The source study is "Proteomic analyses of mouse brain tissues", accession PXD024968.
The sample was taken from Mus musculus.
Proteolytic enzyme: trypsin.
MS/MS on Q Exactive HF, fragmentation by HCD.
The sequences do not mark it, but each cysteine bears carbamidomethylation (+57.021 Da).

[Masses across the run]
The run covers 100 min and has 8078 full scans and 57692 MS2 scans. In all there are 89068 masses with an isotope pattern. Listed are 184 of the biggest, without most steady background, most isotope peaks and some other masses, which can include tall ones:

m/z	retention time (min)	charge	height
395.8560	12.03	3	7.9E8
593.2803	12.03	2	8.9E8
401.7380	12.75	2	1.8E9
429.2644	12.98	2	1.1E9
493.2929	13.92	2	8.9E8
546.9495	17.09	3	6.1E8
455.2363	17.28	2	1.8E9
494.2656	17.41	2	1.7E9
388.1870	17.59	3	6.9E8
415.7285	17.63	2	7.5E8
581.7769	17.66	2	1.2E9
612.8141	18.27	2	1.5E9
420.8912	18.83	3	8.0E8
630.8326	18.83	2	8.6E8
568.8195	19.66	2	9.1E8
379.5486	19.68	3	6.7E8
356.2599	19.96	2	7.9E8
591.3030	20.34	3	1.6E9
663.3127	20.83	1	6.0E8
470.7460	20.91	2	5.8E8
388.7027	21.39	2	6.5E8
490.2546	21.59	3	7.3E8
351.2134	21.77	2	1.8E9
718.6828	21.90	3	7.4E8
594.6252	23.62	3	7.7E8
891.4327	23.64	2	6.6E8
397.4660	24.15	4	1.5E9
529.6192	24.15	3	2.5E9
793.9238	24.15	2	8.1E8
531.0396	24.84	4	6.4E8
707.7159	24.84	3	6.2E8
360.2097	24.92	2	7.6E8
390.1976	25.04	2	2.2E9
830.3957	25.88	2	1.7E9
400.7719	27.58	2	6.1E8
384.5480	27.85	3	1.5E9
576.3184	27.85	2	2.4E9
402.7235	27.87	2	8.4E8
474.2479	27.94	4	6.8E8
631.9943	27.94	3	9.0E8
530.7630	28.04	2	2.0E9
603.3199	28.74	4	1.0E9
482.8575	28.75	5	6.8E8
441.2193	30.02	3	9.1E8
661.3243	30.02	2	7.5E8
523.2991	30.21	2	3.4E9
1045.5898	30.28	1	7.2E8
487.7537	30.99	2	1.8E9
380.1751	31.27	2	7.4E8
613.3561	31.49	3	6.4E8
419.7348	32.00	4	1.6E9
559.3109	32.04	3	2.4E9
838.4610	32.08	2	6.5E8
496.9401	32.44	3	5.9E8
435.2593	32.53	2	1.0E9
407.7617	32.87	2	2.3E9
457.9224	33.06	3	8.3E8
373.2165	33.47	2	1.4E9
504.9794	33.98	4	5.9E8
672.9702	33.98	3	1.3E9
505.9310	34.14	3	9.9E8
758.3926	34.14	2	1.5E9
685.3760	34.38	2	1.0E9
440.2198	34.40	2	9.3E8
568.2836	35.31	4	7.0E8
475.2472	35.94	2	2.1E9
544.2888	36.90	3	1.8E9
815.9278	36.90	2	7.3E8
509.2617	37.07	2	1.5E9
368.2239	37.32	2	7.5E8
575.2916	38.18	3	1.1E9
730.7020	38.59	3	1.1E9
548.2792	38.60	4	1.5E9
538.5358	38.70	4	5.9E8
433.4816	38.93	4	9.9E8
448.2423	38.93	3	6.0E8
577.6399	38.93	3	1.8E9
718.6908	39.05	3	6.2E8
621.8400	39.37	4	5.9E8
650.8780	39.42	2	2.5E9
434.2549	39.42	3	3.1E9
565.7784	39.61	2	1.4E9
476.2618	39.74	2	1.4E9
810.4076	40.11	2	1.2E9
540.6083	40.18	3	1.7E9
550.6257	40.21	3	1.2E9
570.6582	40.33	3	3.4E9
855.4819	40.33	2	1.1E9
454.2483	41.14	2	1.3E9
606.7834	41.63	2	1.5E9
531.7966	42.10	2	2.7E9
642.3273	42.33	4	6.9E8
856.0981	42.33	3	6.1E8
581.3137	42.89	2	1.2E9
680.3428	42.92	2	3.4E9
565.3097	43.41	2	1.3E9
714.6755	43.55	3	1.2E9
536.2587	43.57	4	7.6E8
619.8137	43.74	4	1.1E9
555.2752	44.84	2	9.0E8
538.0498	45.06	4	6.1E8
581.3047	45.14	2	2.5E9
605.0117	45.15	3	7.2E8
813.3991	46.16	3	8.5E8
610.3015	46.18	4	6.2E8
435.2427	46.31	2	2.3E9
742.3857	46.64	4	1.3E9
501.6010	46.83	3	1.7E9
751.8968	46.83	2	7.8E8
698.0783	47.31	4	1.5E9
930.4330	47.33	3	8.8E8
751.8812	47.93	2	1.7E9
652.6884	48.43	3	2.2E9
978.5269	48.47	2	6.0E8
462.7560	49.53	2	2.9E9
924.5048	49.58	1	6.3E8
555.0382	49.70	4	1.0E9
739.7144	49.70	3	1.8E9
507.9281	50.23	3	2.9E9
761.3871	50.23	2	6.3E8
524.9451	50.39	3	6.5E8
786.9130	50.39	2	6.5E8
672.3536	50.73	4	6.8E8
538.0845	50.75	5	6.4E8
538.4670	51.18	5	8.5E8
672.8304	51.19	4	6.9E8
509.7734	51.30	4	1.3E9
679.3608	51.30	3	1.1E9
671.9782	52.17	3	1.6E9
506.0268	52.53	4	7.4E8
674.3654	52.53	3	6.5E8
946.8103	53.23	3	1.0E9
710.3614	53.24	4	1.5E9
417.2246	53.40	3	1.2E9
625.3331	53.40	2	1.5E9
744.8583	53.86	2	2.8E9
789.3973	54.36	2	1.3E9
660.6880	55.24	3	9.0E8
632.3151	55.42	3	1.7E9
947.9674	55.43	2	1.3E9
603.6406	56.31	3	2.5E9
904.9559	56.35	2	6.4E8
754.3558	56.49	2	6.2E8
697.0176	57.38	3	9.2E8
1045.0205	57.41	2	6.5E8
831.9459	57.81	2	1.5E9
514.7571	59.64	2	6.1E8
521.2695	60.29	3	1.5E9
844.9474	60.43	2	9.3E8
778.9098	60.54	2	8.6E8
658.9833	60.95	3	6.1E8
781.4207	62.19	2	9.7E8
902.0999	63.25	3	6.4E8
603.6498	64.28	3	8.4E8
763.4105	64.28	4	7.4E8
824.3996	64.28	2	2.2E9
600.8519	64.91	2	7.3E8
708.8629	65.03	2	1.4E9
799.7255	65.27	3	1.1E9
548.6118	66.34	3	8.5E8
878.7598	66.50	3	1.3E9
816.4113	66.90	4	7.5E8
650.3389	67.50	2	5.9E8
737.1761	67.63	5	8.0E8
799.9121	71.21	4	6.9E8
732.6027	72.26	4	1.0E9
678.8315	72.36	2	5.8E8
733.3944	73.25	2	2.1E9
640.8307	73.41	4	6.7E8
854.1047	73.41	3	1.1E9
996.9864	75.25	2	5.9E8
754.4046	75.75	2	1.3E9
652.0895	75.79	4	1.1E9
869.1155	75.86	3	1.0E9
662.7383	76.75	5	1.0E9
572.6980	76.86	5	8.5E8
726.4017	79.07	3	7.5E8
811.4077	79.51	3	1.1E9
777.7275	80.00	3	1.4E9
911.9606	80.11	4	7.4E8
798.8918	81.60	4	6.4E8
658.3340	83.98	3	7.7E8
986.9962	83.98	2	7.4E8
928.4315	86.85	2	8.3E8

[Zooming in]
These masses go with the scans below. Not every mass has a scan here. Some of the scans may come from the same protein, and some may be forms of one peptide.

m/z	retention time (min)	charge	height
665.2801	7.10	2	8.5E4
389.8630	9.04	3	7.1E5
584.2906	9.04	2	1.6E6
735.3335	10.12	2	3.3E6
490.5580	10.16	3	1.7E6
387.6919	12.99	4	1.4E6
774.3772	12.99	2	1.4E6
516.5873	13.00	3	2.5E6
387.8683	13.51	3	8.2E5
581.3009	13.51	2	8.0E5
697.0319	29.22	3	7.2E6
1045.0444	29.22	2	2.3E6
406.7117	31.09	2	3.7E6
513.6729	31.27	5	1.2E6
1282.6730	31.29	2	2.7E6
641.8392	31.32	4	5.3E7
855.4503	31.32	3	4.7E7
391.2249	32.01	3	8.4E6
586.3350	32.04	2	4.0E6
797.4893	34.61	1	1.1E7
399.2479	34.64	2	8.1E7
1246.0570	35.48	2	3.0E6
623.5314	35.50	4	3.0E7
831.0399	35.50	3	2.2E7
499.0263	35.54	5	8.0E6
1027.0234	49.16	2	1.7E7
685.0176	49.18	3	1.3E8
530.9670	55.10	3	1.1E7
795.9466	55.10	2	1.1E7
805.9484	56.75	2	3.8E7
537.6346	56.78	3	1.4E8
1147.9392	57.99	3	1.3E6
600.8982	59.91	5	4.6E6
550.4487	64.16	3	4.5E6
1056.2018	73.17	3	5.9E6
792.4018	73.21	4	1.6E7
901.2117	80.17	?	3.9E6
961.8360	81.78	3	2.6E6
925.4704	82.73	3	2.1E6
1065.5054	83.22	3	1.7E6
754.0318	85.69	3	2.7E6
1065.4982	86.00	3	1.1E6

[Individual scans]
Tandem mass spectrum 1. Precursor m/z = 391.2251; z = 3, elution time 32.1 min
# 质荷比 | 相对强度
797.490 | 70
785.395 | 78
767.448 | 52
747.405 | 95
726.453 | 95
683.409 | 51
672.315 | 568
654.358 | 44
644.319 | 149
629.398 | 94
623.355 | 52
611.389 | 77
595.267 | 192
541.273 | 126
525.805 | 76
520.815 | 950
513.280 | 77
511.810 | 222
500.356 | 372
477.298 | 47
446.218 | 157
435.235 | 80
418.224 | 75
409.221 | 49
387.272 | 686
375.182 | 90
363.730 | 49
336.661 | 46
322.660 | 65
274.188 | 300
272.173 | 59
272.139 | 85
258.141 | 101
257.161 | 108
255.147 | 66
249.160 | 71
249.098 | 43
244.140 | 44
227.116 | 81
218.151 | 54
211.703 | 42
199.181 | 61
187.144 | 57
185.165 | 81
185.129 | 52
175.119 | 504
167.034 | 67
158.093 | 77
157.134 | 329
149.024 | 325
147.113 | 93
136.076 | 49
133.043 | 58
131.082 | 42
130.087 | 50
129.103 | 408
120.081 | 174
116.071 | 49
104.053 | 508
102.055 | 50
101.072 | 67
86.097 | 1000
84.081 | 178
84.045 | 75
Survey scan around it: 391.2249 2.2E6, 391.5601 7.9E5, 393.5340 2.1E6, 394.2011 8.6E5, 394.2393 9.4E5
Putative IDs:
* MSRAPEILVR: confident
Peak labels:
84.05: immonium E-18
86.10: immonium L/I
102.06: immonium E
104.05: immonium M
158.09: y1-17
175.12: y1
244.14: internal SR
257.16: y2-17
272.14: b5^2
274.19: y2
336.66: b6^2
363.73: y6^2
375.18: b3
387.27: y3
418.22: a4
446.22: b4
477.30: y8^2
500.36: y4
511.81: y9-18^2
520.82: y9^2
611.39: y5-18
629.40: y5
644.32: a6
672.32: b6
726.45: y6
785.40: b7
797.49: y7

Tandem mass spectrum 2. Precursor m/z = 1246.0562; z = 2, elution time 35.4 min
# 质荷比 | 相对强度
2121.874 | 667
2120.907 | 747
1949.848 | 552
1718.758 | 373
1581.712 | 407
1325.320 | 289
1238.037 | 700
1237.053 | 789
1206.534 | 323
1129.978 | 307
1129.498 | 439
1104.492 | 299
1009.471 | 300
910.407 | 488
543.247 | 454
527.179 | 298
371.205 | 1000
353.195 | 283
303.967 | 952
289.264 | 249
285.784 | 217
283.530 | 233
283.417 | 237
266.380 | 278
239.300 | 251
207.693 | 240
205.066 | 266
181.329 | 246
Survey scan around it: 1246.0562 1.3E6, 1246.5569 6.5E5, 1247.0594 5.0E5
Putative IDs:
* AYEEIADEERFEVHTEGDHSK: fairly confident
Peak labels:
353.20: y3-18
371.21: y3
543.25: y5
910.41: y8
1009.47: y9
1129.50: b19^2
1206.53: b10
1237.05: parent-18^2
1581.71: b13
1718.76: b14
2120.91: b18

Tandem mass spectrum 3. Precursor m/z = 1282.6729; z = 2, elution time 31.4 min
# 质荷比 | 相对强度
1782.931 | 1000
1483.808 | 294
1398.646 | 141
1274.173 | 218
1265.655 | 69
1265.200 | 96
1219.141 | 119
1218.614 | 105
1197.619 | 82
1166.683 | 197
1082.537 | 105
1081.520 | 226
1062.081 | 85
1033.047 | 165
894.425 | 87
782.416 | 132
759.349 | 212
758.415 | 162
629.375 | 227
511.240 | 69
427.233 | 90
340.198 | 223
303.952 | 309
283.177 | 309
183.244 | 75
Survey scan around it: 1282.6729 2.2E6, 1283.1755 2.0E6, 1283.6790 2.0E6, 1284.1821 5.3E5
Putative IDs:
* AVNASGPGKPSDTSEPVLVEARPGTK: fairly confident
Peak labels:
283.18: internal PGK
340.20: internal GPGK
629.38: y6
758.42: y7
782.42: b9
1033.05: y20^2
1081.52: b12
1166.68: y11
1197.62: y24^2
1274.17: parent-17^2
1398.65: b15
1483.81: y14
1782.93: y17

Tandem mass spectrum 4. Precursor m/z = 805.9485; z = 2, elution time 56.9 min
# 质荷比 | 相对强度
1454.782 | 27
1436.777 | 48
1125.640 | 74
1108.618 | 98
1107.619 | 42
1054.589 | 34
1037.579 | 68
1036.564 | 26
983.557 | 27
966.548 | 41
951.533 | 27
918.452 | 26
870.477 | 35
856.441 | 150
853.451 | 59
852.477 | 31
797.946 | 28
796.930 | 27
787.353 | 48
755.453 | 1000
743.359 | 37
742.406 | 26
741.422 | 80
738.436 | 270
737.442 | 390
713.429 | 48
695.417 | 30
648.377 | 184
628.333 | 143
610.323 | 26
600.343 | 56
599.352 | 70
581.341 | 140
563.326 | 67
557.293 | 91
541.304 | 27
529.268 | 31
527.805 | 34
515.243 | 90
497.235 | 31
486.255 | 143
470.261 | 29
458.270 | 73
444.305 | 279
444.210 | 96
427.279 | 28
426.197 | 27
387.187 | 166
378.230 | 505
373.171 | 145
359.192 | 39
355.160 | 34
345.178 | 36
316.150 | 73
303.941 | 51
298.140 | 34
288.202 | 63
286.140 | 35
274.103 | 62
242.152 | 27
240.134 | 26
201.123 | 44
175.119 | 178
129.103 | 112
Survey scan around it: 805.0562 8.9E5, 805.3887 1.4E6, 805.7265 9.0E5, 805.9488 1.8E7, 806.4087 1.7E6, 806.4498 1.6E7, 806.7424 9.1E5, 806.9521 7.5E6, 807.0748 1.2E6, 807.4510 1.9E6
Putative IDs:
* ISDAVAALDPVDLRR: confident
Peak labels:
175.12: y1
201.12: b2
242.15: internal AVA
274.10: internal SDA
286.14: internal DAV
298.14: b3-18
316.15: b3
359.19: a4
373.17: internal SDAV
387.19: b4
427.28: y3-17
444.31: y3
486.26: b5
527.81: y9^2
557.29: b6
563.33: y10^2
581.34: internal PVDLR
610.32: b7-18
628.33: b7
648.38: y12^2
737.44: y6-18
741.42: b8
755.45: y6
852.48: y7-18
853.45: y7-17
856.44: b9
870.48: y7
966.55: y8-17
983.56: y8
1037.58: y9-17
1054.59: y9
1107.62: y10-18
1108.62: y10-17
1125.64: y10
1436.78: b14

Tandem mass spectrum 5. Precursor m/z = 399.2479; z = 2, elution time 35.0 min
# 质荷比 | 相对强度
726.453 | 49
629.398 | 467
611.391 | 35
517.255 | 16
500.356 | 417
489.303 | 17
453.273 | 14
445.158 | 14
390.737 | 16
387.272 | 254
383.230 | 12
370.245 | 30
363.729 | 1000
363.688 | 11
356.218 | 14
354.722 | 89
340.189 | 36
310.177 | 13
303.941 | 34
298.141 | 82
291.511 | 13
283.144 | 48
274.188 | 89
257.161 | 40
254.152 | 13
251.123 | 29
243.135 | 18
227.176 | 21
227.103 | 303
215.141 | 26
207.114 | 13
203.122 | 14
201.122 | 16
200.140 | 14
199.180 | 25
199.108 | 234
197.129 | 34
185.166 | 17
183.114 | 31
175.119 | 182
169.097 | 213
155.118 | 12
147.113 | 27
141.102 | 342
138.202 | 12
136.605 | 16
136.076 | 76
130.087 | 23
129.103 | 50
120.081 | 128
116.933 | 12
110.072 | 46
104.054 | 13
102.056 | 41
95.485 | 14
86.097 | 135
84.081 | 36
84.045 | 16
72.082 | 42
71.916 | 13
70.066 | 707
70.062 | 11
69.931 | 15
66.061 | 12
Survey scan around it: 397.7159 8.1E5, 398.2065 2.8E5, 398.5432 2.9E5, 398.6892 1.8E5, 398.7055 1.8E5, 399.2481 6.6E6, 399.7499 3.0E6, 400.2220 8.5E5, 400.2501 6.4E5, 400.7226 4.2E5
Against scan 1, this peptide measures about 374.17 Da lighter. Recurring here: that scan's y1, y2, y3, y4, y5, y6 and y6^2. Moved by the same mass: that scan's b6 to 298.14 (b3 here).
Putative IDs:
* APEILVR: confident
Peak labels:
70.07: immonium P
72.08: immonium V
84.05: immonium E-18
86.10: immonium L/I
102.06: immonium E
141.10: a2
169.10: b2
175.12: y1
199.11: internal PE-28
199.18: internal IL-28
215.14: internal EI-28
227.10: internal PE
227.18: internal IL
243.14: internal EI
257.16: y2-17
274.19: y2
298.14: b3
340.19: internal PEI
354.72: y6-18^2
356.22: internal EIL
363.73: y6^2
370.25: y3-17
387.27: y3
390.74: parent-17^2
453.27: internal PEIL
500.36: y4
611.39: y5-18
629.40: y5
726.45: y6

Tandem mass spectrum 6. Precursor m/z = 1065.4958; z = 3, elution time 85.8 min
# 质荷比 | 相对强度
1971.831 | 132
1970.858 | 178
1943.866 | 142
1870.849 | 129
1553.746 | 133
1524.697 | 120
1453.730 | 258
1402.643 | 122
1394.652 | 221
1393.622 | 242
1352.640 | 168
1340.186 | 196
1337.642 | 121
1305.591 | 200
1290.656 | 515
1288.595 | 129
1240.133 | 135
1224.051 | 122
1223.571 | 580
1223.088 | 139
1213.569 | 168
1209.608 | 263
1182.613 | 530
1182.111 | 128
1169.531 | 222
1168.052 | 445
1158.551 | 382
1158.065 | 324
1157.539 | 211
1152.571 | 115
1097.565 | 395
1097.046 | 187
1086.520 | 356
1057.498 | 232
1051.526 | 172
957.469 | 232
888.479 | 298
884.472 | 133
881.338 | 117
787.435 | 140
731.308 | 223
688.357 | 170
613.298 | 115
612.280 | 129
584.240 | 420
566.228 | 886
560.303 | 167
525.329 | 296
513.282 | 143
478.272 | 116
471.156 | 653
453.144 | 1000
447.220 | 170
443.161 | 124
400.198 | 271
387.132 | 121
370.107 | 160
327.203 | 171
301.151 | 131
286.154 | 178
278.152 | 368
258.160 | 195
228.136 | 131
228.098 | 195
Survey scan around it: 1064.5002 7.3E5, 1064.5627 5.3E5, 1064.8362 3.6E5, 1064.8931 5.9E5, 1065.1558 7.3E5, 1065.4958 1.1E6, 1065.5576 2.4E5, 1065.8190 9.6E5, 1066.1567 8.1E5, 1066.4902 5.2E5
Putative IDs:
* STGMIEMVMDRFTIEN[Deamidated]EGTYTVQIQDGK: leaning
Peak labels:
228.10: b3-18
301.15: y3-18
447.22: y4
560.30: y5
688.36: y6
787.44: y7
888.48: y8
1051.53: y9
1152.57: y10
1209.61: y11
1223.09: y21^2
1288.60: y22^2
1524.70: b27^2

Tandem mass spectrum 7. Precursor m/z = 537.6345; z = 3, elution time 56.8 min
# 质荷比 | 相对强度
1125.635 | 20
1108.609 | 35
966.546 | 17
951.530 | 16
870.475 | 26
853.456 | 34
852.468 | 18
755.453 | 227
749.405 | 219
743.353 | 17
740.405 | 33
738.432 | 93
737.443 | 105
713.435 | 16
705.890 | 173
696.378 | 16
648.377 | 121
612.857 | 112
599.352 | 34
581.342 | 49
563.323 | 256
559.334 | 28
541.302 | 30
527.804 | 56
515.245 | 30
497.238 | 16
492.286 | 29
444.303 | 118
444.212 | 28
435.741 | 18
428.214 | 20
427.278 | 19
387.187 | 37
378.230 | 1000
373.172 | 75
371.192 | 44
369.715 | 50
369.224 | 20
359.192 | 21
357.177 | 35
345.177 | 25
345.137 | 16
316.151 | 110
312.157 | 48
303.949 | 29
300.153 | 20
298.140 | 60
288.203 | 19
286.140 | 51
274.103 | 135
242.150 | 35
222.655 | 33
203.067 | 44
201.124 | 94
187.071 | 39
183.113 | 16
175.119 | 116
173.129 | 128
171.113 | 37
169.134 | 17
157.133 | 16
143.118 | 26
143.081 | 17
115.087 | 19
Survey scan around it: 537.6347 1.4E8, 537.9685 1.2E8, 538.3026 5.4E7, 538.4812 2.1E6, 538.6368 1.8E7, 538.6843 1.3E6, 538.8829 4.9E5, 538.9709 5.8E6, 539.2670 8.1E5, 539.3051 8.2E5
The same neutral mass as scan 4, at another charge and at about the same time. The peaks in common include that scan's y1, y3, y6, y7, y9^2, y10, y10^2 and y12^2.
Putative IDs:
* ISDAVAALDPVDLRR: confident
Peak labels:
115.09: internal AA-28
143.08: internal AA
143.12: internal AV-28
171.11: internal AV
173.13: a2
175.12: y1
183.11: b2-18
187.07: internal DA
201.12: b2
203.07: internal SD
222.66: y3^2
242.15: internal AVA
274.10: internal SDA
286.14: internal DAV
298.14: b3-18
300.15: internal ALD
312.16: internal DPV
316.15: b3
357.18: internal DAVA
359.19: a4
369.22: y6-18^2
369.72: y6-17^2
371.19: internal AALD
373.17: internal SDAV
378.23: y6^2
387.19: b4
427.28: y3-17
435.74: y7^2
444.30: y3
492.29: y8^2
527.80: y9^2
559.33: y4
563.32: y10^2
581.34: internal PVDLR
612.86: y11^2
648.38: y12^2
705.89: y13^2
737.44: y6-18
738.43: y6-17
740.41: y14-18^2
749.41: y14^2
755.45: y6
852.47: y7-18
853.46: y7-17
870.48: y7
966.55: y8-17
1108.61: y10-17
1125.64: y10

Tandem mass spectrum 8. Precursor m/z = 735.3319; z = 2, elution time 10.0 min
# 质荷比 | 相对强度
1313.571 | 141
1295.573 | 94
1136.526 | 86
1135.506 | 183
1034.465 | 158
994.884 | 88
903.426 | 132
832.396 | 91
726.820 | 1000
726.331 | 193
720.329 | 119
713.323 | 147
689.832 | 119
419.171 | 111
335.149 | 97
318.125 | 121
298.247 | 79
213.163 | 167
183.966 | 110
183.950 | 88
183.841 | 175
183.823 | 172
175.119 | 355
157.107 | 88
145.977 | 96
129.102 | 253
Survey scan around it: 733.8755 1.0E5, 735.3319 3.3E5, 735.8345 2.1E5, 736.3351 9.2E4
Putative IDs:
* RASSQSSAGAMTCR: fairly confident
Peak labels:
157.11: y1-18
175.12: y1
318.13: y2-17
335.15: y2
419.17: y3-17
726.33: parent-18^2
726.82: parent-17^2
832.40: b9
903.43: b10
1034.47: b11
1135.51: b12
1313.57: y13

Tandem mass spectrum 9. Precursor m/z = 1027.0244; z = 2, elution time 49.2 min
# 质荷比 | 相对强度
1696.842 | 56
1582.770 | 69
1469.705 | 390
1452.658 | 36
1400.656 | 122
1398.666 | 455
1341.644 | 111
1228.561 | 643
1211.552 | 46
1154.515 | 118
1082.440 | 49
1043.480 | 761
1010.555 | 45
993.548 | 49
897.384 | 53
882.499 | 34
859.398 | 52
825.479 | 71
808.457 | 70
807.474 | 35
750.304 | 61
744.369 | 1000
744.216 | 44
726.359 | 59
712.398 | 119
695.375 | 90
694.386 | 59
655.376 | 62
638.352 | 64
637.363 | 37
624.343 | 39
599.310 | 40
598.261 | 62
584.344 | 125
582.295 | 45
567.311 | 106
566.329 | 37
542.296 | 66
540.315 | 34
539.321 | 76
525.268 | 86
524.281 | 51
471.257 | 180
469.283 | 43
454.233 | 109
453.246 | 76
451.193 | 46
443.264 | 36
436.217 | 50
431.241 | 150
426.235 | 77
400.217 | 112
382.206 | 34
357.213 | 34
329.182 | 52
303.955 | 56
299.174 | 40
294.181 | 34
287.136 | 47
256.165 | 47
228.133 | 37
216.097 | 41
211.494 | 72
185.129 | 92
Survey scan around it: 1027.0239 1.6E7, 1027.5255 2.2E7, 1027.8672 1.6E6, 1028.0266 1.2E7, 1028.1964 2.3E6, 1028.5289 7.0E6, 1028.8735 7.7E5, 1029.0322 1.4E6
Putative IDs:
* IAATNLAGIGQPSDPSEHFK: confident
Peak labels:
185.13: b2
216.10: internal TN
228.13: internal NL
256.17: b3
287.14: internal ATN
294.18: y2
299.17: internal NLA
329.18: internal TNL
357.21: b4
400.22: internal ATNL
431.24: y3
443.26: a5
451.19: internal PSEH
453.25: b5-18
454.23: b5-17
471.26: b5
566.33: b6-18
567.31: b6-17
584.34: b6
598.26: internal PSEHF
637.36: b7-18
638.35: b7-17
655.38: b7
694.39: b8-18
695.38: b8-17
712.40: b8
726.36: y6-18
744.37: y6
807.47: b9-18
808.46: b9-17
825.48: b9
859.40: y7
882.50: b10
1010.56: b11
1043.48: y9
1154.52: y10-17
1228.56: y11
1341.64: y12
1398.67: y13
1469.71: y14
1696.84: y16

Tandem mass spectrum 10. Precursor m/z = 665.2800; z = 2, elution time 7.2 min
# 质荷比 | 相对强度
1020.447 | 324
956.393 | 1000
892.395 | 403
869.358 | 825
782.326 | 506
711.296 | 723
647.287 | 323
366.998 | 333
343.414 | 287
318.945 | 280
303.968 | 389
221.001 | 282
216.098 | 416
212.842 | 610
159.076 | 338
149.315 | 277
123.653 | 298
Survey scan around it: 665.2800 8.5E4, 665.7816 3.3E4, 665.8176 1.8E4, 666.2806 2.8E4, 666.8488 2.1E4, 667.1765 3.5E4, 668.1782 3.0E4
Putative IDs:
* ASSQSSAGAM[Oxidation]TCR: fairly confident
Peak labels:
159.08: b2
216.10: internal SQ
711.30: y6
782.33: y7
869.36: y8
892.40: y9-64
956.39: y9
1020.45: y10-64

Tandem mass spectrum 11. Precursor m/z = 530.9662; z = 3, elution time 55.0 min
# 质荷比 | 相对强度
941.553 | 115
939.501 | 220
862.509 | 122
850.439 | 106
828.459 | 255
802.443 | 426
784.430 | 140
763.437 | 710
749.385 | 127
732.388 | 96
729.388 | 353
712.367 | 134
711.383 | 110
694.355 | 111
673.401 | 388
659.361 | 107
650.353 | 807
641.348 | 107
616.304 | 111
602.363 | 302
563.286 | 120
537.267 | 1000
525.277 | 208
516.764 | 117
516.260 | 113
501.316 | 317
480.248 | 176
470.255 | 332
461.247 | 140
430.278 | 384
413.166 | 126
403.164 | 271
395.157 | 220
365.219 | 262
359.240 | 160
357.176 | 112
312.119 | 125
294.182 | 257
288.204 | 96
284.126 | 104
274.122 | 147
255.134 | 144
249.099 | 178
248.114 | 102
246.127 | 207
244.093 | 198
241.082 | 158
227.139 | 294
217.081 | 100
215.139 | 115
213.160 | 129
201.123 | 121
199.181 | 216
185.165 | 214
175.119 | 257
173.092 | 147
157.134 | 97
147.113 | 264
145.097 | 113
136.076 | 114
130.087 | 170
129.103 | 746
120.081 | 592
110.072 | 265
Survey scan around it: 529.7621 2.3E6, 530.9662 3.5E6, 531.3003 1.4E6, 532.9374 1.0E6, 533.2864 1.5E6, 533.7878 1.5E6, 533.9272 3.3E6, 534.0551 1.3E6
Putative IDs:
* AKNQSSLVLIGDAFK: confident
Peak labels:
120.08: immonium F
129.10: y1-18
130.09: y1-17
147.11: y1
244.09: internal GDA
294.18: y2
357.18: internal IGDA
365.22: y3
480.25: y4
537.27: y5
616.30: b6
650.35: y6
711.38: b7-18
712.37: b7-17
729.39: b7
763.44: y7
828.46: b8
862.51: y8

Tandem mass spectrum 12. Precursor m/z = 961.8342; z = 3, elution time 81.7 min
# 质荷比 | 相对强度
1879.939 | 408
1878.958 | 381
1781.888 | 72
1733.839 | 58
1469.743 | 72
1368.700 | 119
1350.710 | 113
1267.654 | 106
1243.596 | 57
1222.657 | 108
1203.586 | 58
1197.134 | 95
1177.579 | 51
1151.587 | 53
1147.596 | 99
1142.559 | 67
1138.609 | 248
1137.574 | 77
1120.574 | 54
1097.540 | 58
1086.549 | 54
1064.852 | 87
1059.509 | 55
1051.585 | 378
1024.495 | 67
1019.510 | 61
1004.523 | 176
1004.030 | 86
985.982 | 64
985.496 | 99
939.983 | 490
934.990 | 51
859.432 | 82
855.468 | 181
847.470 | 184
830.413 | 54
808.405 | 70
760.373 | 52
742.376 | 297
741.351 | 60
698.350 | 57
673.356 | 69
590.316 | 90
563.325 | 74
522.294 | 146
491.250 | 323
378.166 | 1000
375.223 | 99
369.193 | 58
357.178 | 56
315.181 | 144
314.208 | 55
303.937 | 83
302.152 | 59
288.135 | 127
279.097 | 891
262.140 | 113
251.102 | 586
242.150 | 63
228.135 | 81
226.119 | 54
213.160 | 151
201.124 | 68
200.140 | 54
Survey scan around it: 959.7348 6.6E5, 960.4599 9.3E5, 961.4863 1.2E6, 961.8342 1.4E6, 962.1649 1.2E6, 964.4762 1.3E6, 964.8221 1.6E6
Putative IDs:
* DYVIVTWKPPNTTTESPVIGYFIDK: confident
Peak labels:
201.12: internal VT
213.16: internal VI
251.10: a2
262.14: y2
279.10: b2
288.14: internal TW
314.21: internal IVT
315.18: internal WK
375.22: y3
378.17: b3
491.25: b4
522.29: y4
590.32: b5
673.36: b6-18
742.38: y6
855.47: y7
859.43: b7-18
939.98: y17^2
1004.03: y18^2
1051.59: y9
1138.61: y10
1147.60: y20^2
1197.13: y21^2
1267.65: y11
1350.71: y12-18
1368.70: y12
1469.74: y13
1781.89: y16
1878.96: y17

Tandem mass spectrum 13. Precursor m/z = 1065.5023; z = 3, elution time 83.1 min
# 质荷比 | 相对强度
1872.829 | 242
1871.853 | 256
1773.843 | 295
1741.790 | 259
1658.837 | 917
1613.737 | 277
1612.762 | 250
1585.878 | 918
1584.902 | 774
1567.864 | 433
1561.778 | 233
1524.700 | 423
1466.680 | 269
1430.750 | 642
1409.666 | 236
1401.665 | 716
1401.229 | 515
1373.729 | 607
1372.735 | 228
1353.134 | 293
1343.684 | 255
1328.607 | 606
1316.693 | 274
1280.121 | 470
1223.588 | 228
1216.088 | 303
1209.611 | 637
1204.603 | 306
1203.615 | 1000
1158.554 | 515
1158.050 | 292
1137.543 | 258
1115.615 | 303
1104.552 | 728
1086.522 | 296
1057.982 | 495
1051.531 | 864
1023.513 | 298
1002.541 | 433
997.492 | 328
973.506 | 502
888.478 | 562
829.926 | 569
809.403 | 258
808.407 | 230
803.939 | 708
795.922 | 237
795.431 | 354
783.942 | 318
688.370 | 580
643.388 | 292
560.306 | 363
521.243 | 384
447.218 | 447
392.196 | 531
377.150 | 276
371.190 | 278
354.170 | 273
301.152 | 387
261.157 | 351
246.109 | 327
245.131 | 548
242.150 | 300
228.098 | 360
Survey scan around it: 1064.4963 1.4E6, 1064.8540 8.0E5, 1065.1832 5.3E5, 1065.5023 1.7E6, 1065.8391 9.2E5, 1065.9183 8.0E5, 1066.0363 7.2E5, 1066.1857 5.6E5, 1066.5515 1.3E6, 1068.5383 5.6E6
Putative IDs:
* STGMIEMVMDRFTIEN[Deamidated]EGTYTVQIQDGK: tentative
* STGMIEMVMDRFTIENEGTYTVQIQDGK at M+1: doubtful
Peak labels, assuming the first:
228.10: b3-18
246.11: b3
301.15: y3-18
377.15: b4
447.22: y4
560.31: y5
688.37: y6
888.48: y8
1051.53: y9
1209.61: y11
1353.13: y23^2
1409.67: y24^2
1466.68: y25-17^2
1524.70: b27^2
1612.76: b14
1741.79: b15

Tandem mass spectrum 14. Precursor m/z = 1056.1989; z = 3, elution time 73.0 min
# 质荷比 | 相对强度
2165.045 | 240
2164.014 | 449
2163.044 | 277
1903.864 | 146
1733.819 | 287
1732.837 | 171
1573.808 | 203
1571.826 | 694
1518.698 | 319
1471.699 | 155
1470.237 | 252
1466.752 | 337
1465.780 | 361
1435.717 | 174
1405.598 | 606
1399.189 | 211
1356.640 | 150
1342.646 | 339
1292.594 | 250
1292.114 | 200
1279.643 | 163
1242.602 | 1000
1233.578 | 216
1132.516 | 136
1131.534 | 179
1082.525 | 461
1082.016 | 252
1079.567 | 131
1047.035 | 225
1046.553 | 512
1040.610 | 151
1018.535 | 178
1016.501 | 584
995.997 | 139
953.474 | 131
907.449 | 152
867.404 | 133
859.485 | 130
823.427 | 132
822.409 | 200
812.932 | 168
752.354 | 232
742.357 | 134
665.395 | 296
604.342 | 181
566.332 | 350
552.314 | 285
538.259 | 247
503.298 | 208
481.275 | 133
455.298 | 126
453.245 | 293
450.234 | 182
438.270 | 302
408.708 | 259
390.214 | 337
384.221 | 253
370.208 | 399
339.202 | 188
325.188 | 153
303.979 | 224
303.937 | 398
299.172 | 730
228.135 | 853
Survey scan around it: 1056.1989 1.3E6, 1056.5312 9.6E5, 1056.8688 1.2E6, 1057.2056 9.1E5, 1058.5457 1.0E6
Putative IDs:
* VQAALTVPSHPYGITLLNCDGHSMTLGWK: confident
Peak labels:
228.14: b2
299.17: b3
370.21: b4
384.22: internal QAAL
390.21: y3
503.30: y4
566.33: b6-18
604.34: y5
665.40: b7-18
822.41: y7
1016.50: y9
1018.54: b19^2
1082.02: y19^2
1082.53: y19^2+i
1131.53: y10
1233.58: y22-18^2
1242.60: y22^2
1292.11: y23^2
1342.65: y24^2
1399.19: y25^2
1405.60: y12
1470.24: y27^2
1518.70: y13
1732.84: y15
2163.04: y19

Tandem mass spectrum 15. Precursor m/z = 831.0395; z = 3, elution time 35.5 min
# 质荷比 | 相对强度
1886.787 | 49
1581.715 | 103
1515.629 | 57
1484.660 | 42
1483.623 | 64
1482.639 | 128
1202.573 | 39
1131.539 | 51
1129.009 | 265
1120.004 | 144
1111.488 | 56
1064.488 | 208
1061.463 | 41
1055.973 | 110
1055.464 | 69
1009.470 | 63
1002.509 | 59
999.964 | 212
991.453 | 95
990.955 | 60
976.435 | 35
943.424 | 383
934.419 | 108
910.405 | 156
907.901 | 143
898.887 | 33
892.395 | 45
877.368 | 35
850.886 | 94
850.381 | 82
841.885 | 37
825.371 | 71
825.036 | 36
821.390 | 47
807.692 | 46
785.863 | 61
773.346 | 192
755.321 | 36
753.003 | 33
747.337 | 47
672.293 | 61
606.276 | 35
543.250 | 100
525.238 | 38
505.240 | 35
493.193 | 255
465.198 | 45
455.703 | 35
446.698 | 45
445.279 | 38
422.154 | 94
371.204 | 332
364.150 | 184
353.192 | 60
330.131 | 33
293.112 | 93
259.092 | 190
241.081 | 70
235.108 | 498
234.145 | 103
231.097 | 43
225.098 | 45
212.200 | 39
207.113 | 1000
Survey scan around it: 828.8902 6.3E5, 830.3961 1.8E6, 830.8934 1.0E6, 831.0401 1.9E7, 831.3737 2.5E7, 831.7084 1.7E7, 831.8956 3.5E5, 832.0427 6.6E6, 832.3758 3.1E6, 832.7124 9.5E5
The same neutral mass as scan 2, at another charge and at about the same time. The peaks in common include scan 2's b13, y3, y5, y8 and y9.
Putative IDs:
* AYEEIADEERFEVHTEGDHSK: confident
Peak labels:
207.11: a2
225.10: internal HS
231.10: internal TE
234.15: y2
235.11: b2
241.08: internal EE-18
259.09: internal EE
293.11: internal YE
353.19: y3-18
364.15: b3
371.20: y3
422.15: internal YEE
446.70: y8-18^2
455.70: y8^2
465.20: a4
493.19: b4
505.24: y9^2
525.24: y5-18
543.25: y5
606.28: b5
672.29: y6
753.00: y19^3
755.32: y7-18
773.35: y7
785.86: y13^2
825.04: parent-18^3
825.37: parent-17^3
841.89: y14-17^2
850.38: y14^2
850.89: b14-18^2
892.40: y8-18
898.89: y15-18^2
907.90: y15^2
910.41: y8
934.42: y16-18^2
943.42: y16^2
990.96: y17-18^2
991.45: y9-18
999.96: y17^2
1009.47: y9
1055.46: y18-18^2
1055.97: y18-17^2
1064.49: y18^2
1120.00: y19-18^2
1129.01: y19^2
1482.64: b12
1581.72: b13

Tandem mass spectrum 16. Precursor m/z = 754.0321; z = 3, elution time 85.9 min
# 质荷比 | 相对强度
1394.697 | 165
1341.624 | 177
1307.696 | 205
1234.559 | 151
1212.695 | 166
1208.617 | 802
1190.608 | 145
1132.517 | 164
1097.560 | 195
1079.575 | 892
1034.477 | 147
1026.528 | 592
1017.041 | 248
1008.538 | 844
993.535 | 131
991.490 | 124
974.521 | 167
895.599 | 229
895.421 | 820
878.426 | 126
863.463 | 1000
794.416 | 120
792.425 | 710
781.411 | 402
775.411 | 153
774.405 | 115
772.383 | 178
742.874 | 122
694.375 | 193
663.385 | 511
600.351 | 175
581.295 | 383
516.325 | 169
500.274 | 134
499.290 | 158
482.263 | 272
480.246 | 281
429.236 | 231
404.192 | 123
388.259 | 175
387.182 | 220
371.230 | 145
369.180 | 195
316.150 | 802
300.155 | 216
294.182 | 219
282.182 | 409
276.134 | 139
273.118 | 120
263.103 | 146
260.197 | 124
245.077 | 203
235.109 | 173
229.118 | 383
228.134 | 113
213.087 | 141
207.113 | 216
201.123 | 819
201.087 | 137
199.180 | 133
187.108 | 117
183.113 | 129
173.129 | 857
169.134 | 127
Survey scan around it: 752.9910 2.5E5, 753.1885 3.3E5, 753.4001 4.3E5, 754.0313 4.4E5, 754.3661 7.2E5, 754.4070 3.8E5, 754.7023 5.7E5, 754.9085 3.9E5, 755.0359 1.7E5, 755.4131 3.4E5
Putative IDs:
* SLDLSGQAFDEAYAEFQQLK: confident
Peak labels:
173.13: a2
183.11: b2-18
201.09: internal EA
201.12: b2
207.11: internal AY-28
229.12: internal LD
235.11: internal AY
245.08: internal DE
260.20: y2
263.10: internal FD
273.12: internal SGQ
276.13: internal FQ
316.15: b3
371.23: y3-17
388.26: y3
404.19: internal FQQ
429.24: b4
499.29: y4-17
663.39: y5
772.38: b8
792.43: y6
863.46: y7
1026.53: y8
1034.48: b10
1097.56: y9
1234.56: b12
1341.62: y11
Likely interfering peptide: LSVEALNSLTGEFK [z=2] - y2 294.18, y4 480.25, b5 500.27, y5 581.30, y6 694.38, y7 781.41, y9 1008.54, y10 1079.58, y11 1208.62

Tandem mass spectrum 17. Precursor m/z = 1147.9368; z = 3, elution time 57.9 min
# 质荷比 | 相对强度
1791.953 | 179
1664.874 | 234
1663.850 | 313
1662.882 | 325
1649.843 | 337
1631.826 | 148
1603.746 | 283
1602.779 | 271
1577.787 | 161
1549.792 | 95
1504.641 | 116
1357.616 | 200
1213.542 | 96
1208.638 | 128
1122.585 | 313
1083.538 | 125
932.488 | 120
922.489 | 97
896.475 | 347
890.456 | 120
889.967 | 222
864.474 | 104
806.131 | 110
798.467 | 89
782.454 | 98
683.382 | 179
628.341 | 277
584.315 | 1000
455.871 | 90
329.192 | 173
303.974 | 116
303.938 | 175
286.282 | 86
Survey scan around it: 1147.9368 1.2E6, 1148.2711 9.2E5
Putative IDs:
* VLSANKHGLSDPSEITPPIQAQDM[Oxidation]IVVPSAPGR at M+1: tentative
Peak labels:
329.19: y3
584.32: y6
683.38: y7
782.45: y8
864.47: y17-64^2
896.48: y17^2
922.49: b18^2
1122.59: b11
1631.83: b16-18
1649.84: b16
1791.95: y17

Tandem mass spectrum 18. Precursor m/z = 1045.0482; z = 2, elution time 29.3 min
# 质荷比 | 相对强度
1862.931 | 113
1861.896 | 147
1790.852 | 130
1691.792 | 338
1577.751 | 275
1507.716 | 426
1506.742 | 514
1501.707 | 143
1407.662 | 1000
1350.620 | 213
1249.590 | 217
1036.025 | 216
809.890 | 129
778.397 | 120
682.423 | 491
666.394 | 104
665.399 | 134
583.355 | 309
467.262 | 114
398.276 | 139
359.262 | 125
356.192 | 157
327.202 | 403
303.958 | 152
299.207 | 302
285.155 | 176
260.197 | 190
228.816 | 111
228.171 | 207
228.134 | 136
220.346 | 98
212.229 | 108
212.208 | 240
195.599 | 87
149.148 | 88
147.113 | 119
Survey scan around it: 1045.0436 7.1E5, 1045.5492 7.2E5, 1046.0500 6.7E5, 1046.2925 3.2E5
Putative IDs:
* VKAVNAVGTSENSQESEVIK: confident
Peak labels:
147.11: y1
228.13: internal AVG
228.17: b2
260.20: y2
285.16: internal AVN
299.21: b3
356.19: internal AVNA
359.26: y3
398.28: b4
583.36: b6
665.40: b7-17
682.42: b7
1036.03: parent-18^2
1249.59: y11
1350.62: y12
1407.66: y13
1506.74: y14
1577.75: y15
1691.79: y16
1790.85: y17
1861.90: y18

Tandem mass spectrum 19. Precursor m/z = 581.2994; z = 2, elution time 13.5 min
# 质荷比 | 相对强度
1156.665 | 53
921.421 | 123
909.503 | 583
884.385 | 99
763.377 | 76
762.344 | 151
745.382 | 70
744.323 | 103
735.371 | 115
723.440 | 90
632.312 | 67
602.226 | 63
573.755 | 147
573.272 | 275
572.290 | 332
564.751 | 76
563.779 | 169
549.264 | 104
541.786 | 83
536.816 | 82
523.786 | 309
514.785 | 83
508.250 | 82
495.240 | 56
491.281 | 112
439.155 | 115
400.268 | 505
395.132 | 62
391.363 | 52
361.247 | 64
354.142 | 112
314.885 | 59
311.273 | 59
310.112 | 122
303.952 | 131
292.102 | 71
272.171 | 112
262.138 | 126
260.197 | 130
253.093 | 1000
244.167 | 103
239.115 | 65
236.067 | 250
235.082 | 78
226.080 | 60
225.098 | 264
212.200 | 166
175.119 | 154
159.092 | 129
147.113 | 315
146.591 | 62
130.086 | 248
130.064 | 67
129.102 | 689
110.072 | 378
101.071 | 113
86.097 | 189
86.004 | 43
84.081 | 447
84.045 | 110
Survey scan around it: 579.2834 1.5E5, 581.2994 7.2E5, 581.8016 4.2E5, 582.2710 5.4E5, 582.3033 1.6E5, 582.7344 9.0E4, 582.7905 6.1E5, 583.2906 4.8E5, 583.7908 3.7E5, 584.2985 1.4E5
Putative IDs:
* DHGEYKATLK: confident
Peak labels:
84.05: immonium E-18
84.08: immonium K-17
86.10: immonium L/I
110.07: immonium H
129.10: y1-18
130.09: y1-17
147.11: y1
225.10: a2
235.08: b2-18
253.09: b2
260.20: y2
292.10: b3-18
310.11: b3
361.25: y3
439.16: b4
508.25: b9^2
514.79: y9-18^2
523.79: y9^2
572.29: parent-18^2
602.23: b5
723.44: y6
884.39: b8-18
909.50: y8

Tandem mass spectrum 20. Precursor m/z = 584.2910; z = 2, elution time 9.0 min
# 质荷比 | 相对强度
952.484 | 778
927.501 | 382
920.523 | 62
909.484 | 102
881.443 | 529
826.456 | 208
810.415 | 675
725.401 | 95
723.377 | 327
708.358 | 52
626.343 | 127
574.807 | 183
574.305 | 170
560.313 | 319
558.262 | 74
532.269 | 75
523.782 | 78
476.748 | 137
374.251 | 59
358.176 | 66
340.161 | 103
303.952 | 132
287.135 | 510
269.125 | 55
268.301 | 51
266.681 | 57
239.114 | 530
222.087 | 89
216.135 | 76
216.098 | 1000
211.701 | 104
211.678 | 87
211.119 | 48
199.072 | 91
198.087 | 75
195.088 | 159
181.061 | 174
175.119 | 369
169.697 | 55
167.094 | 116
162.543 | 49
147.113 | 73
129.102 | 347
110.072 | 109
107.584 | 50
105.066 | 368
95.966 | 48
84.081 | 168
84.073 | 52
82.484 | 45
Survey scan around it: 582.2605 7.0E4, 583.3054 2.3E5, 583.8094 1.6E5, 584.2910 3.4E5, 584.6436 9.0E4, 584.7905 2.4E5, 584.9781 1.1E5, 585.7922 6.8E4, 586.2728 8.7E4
Putative IDs:
* SQAASYGEAKR: confident
Peak labels:
84.08: immonium K-17
175.12: y1
198.09: b2-18
199.07: b2-17
216.10: b2
269.13: b3-18
287.14: b3
340.16: b4-18
358.18: b4
374.25: y3
476.75: y9^2
532.27: y10-17^2
560.31: y5
723.38: y6
810.42: y7
881.44: y8
952.48: y9

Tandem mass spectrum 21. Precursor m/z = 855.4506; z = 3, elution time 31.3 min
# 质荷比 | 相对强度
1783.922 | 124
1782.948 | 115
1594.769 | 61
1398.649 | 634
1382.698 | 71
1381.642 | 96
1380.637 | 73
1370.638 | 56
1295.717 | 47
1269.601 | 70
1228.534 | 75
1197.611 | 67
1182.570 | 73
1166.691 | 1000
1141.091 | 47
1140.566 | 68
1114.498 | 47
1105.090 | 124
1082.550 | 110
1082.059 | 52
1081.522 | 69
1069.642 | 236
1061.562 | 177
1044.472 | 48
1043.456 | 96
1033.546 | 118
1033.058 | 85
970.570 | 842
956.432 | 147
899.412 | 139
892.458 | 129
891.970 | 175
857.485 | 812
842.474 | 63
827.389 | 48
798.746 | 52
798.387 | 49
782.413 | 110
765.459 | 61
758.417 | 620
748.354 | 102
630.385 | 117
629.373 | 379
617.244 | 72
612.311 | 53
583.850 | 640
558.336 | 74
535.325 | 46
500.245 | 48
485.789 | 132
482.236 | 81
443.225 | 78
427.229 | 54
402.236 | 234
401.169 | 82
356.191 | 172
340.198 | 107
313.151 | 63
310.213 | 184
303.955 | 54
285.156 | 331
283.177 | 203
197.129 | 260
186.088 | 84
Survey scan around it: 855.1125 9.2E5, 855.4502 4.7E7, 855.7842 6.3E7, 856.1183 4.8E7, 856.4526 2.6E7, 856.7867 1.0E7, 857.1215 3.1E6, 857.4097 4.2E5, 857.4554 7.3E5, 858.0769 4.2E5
Same neutral mass as scan 3, in a different charge state and at about the same time. Recurring here: that scan's b12, b15, y6, y7, y11, y17, y20^2 and y24^2.
Putative IDs:
* AVNASGPGKPSDTSEPVLVEARPGTK: confident
Peak labels:
186.09: internal NA
197.13: internal PV
283.18: internal PGK
285.16: b3
310.21: internal PVL
313.15: internal ASGP
340.20: internal GPGK
356.19: b4
401.17: internal PSDT
402.24: y4
443.23: b5
482.24: b6-18
485.79: y9^2
500.25: b6
535.33: y10^2
558.34: y5
583.85: y11^2
617.24: internal PSDTSE
629.37: y6
748.35: b16^2
758.42: y7
782.41: b9
798.75: y24^3
857.49: y8
891.97: y17^2
970.57: y9
1033.06: y20^2
1061.56: y21^2
1069.64: y10
1081.52: b12
1082.06: b22^2
1105.09: y22^2
1166.69: y11
1182.57: b13
1197.61: y24^2
1269.60: b14
1295.72: y12
1380.64: b15-18
1381.64: b15-17
1398.65: b15
1594.77: b17
1782.95: y17

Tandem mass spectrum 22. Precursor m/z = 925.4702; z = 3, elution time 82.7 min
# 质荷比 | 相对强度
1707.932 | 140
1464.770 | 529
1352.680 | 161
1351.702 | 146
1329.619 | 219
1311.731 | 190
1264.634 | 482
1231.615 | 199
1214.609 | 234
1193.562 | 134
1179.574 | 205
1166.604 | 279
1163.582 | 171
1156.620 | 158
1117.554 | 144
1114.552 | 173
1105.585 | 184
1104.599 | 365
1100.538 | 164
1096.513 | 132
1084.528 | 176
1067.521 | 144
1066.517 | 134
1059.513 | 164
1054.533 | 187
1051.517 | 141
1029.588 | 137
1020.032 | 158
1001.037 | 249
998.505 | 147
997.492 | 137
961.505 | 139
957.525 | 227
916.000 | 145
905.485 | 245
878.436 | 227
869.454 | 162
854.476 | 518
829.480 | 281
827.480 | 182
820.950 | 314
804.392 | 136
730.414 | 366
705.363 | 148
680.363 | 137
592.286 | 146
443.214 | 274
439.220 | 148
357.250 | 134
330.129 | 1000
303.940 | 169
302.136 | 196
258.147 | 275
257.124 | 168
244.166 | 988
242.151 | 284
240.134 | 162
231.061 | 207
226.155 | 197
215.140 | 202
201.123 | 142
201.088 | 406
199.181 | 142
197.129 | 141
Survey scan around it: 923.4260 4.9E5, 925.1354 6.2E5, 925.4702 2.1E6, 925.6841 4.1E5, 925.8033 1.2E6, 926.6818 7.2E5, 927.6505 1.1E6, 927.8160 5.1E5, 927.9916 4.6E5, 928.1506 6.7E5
Putative IDs:
* DDVLYETETPPDLEKGVCELLIPK at M+1: fairly confident
Peak labels:
226.16: y2-18
231.06: b2
244.17: y2
302.14: a3
330.13: b3
357.25: y3
443.21: b4
680.36: internal PPDLEK
854.48: y15^2
1020.03: y18^2
1707.93: y15

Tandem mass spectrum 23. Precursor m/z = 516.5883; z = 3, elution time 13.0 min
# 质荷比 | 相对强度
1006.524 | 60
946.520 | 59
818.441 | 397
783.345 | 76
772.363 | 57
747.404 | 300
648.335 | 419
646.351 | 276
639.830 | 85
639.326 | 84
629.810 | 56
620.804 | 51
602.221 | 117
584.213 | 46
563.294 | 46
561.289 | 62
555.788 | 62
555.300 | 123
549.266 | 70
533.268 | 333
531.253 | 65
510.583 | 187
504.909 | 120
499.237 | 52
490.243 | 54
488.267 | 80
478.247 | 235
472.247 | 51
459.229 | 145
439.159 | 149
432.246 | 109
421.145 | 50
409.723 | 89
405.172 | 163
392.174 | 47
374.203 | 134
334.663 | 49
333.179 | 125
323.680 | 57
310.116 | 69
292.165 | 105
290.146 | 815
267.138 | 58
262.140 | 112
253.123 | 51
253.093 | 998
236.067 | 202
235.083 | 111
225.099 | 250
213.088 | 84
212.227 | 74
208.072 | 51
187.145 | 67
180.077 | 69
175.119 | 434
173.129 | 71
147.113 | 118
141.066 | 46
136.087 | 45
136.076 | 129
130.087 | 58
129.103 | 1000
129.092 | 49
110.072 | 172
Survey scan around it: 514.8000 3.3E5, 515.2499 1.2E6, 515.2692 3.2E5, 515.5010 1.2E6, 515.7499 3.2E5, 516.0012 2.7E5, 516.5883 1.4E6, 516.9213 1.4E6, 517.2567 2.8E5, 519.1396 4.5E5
Against scan 19, the neutral mass is about 386.16 Da heavier. The peaks in common include that scan's b2, b3, b4 and b5. Moved by the same mass: that scan's y1 to 533.27 (y4 here), y2 to 646.35 (y5 here), y3 to 747.40 (y6 here).
Putative IDs:
* DHGEYKATLKDDR: confident
Peak labels:
110.07: immonium H
136.08: immonium Y
175.12: y1
225.10: a2
235.08: b2-18
253.09: b2
267.14: y4^2
290.15: y2
292.17: internal YK
310.12: b3
323.68: y5^2
374.20: y6^2
392.17: b7-18^2
405.17: y3
409.72: y7^2
421.15: b4-18
439.16: b4
478.25: y12^3
499.24: b9-18^2
510.58: parent-18^3
533.27: y4
555.30: y9^2
563.29: b10-18^2
584.21: b5-18
602.22: b5
620.80: b11-18^2
629.81: b11^2
639.33: y11-18^2
639.83: y11-17^2
646.35: y5
648.34: y11^2
747.40: y6
783.35: b7-18
818.44: y7
946.52: y8

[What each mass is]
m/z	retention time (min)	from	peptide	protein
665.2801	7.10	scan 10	ASSQSSAGAM[Oxidation]TCR	Myom2
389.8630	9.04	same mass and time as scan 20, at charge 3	SQAASYGEAKR	Myom2
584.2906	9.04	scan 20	SQAASYGEAKR	Myom2
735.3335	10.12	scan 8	RASSQSSAGAMTCR	Myom2
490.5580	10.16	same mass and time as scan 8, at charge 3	RASSQSSAGAMTCR	Myom2
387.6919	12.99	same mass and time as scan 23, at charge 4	DHGEYKATLKDDR	Myom2
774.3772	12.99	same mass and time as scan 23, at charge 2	DHGEYKATLKDDR	Myom2
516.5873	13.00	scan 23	DHGEYKATLKDDR	Myom2
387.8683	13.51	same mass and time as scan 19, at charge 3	DHGEYKATLK	Myom2
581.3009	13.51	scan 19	DHGEYKATLK	Myom2
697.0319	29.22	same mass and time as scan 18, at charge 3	VKAVNAVGTSENSQESEVIK	Myom2
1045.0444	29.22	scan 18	VKAVNAVGTSENSQESEVIK	Myom2
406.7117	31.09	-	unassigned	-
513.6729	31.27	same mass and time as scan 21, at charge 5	AVNASGPGKPSDTSEPVLVEARPGTK	Myom2
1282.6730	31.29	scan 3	AVNASGPGKPSDTSEPVLVEARPGTK	Myom2
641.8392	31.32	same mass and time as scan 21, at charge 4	AVNASGPGKPSDTSEPVLVEARPGTK	Myom2
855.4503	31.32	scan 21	AVNASGPGKPSDTSEPVLVEARPGTK	Myom2
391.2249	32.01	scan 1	MSRAPEILVR	Myom2
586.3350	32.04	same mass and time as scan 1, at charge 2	MSRAPEILVR	Myom2
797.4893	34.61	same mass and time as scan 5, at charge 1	APEILVR	Myom2
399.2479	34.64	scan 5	APEILVR	Myom2
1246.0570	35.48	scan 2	AYEEIADEERFEVHTEGDHSK	Myom2
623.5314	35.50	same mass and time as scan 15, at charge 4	AYEEIADEERFEVHTEGDHSK	Myom2
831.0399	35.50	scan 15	AYEEIADEERFEVHTEGDHSK	Myom2
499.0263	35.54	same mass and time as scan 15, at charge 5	AYEEIADEERFEVHTEGDHSK	Myom2
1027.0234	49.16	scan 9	IAATNLAGIGQPSDPSEHFK	Myom2
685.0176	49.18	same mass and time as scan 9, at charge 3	IAATNLAGIGQPSDPSEHFK	Myom2
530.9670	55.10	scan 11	AKNQSSLVLIGDAFK	Myom2
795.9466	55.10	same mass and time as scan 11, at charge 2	AKNQSSLVLIGDAFK	Myom2
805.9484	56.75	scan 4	ISDAVAALDPVDLRR	Myom2
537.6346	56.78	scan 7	ISDAVAALDPVDLRR	Myom2
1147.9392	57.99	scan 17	VLSANKHGLSDPSEITPPIQAQDM[Oxidation]IVVPSAPGR at M+1 (uncertain)	Myom2, if the peptide is right
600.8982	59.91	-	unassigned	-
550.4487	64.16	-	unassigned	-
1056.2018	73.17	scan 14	VQAALTVPSHPYGITLLNCDGHSMTLGWK	Myom2
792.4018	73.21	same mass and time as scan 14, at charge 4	VQAALTVPSHPYGITLLNCDGHSMTLGWK	Myom2
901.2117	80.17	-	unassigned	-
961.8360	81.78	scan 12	DYVIVTWKPPNTTTESPVIGYFIDK	Myom2
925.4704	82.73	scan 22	DDVLYETETPPDLEKGVCELLIPK at M+1	Myom2
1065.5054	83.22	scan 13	STGMIEMVMDRFTIEN[Deamidated]EGTYTVQIQDGK (only a guess)	Myom2, if the peptide is right
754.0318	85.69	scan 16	SLDLSGQAFDEAYAEFQQLK	Myom2
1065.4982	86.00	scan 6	STGMIEMVMDRFTIEN[Deamidated]EGTYTVQIQDGK (uncertain)	Myom2, if the peptide is right

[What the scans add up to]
- Scans 1, 2, 3, 4, 5, 7, 8, 9, 10, 11, 12, 14, 15, 16, 18, 19, 20, 21, 22 and 23: 17 peptides of Myomesin 2 (Myom2, Q14BI5). These scans cover residues 56-69, 91-101, 150-159, 397-421, 471-485, 684-732, 785-804, 889-914, 946-966, 1097-1111, 1166-1189, 1194-1206 and 1315-1334 of its 1463 residues. Scans 6, 13 and 17 may belong here too.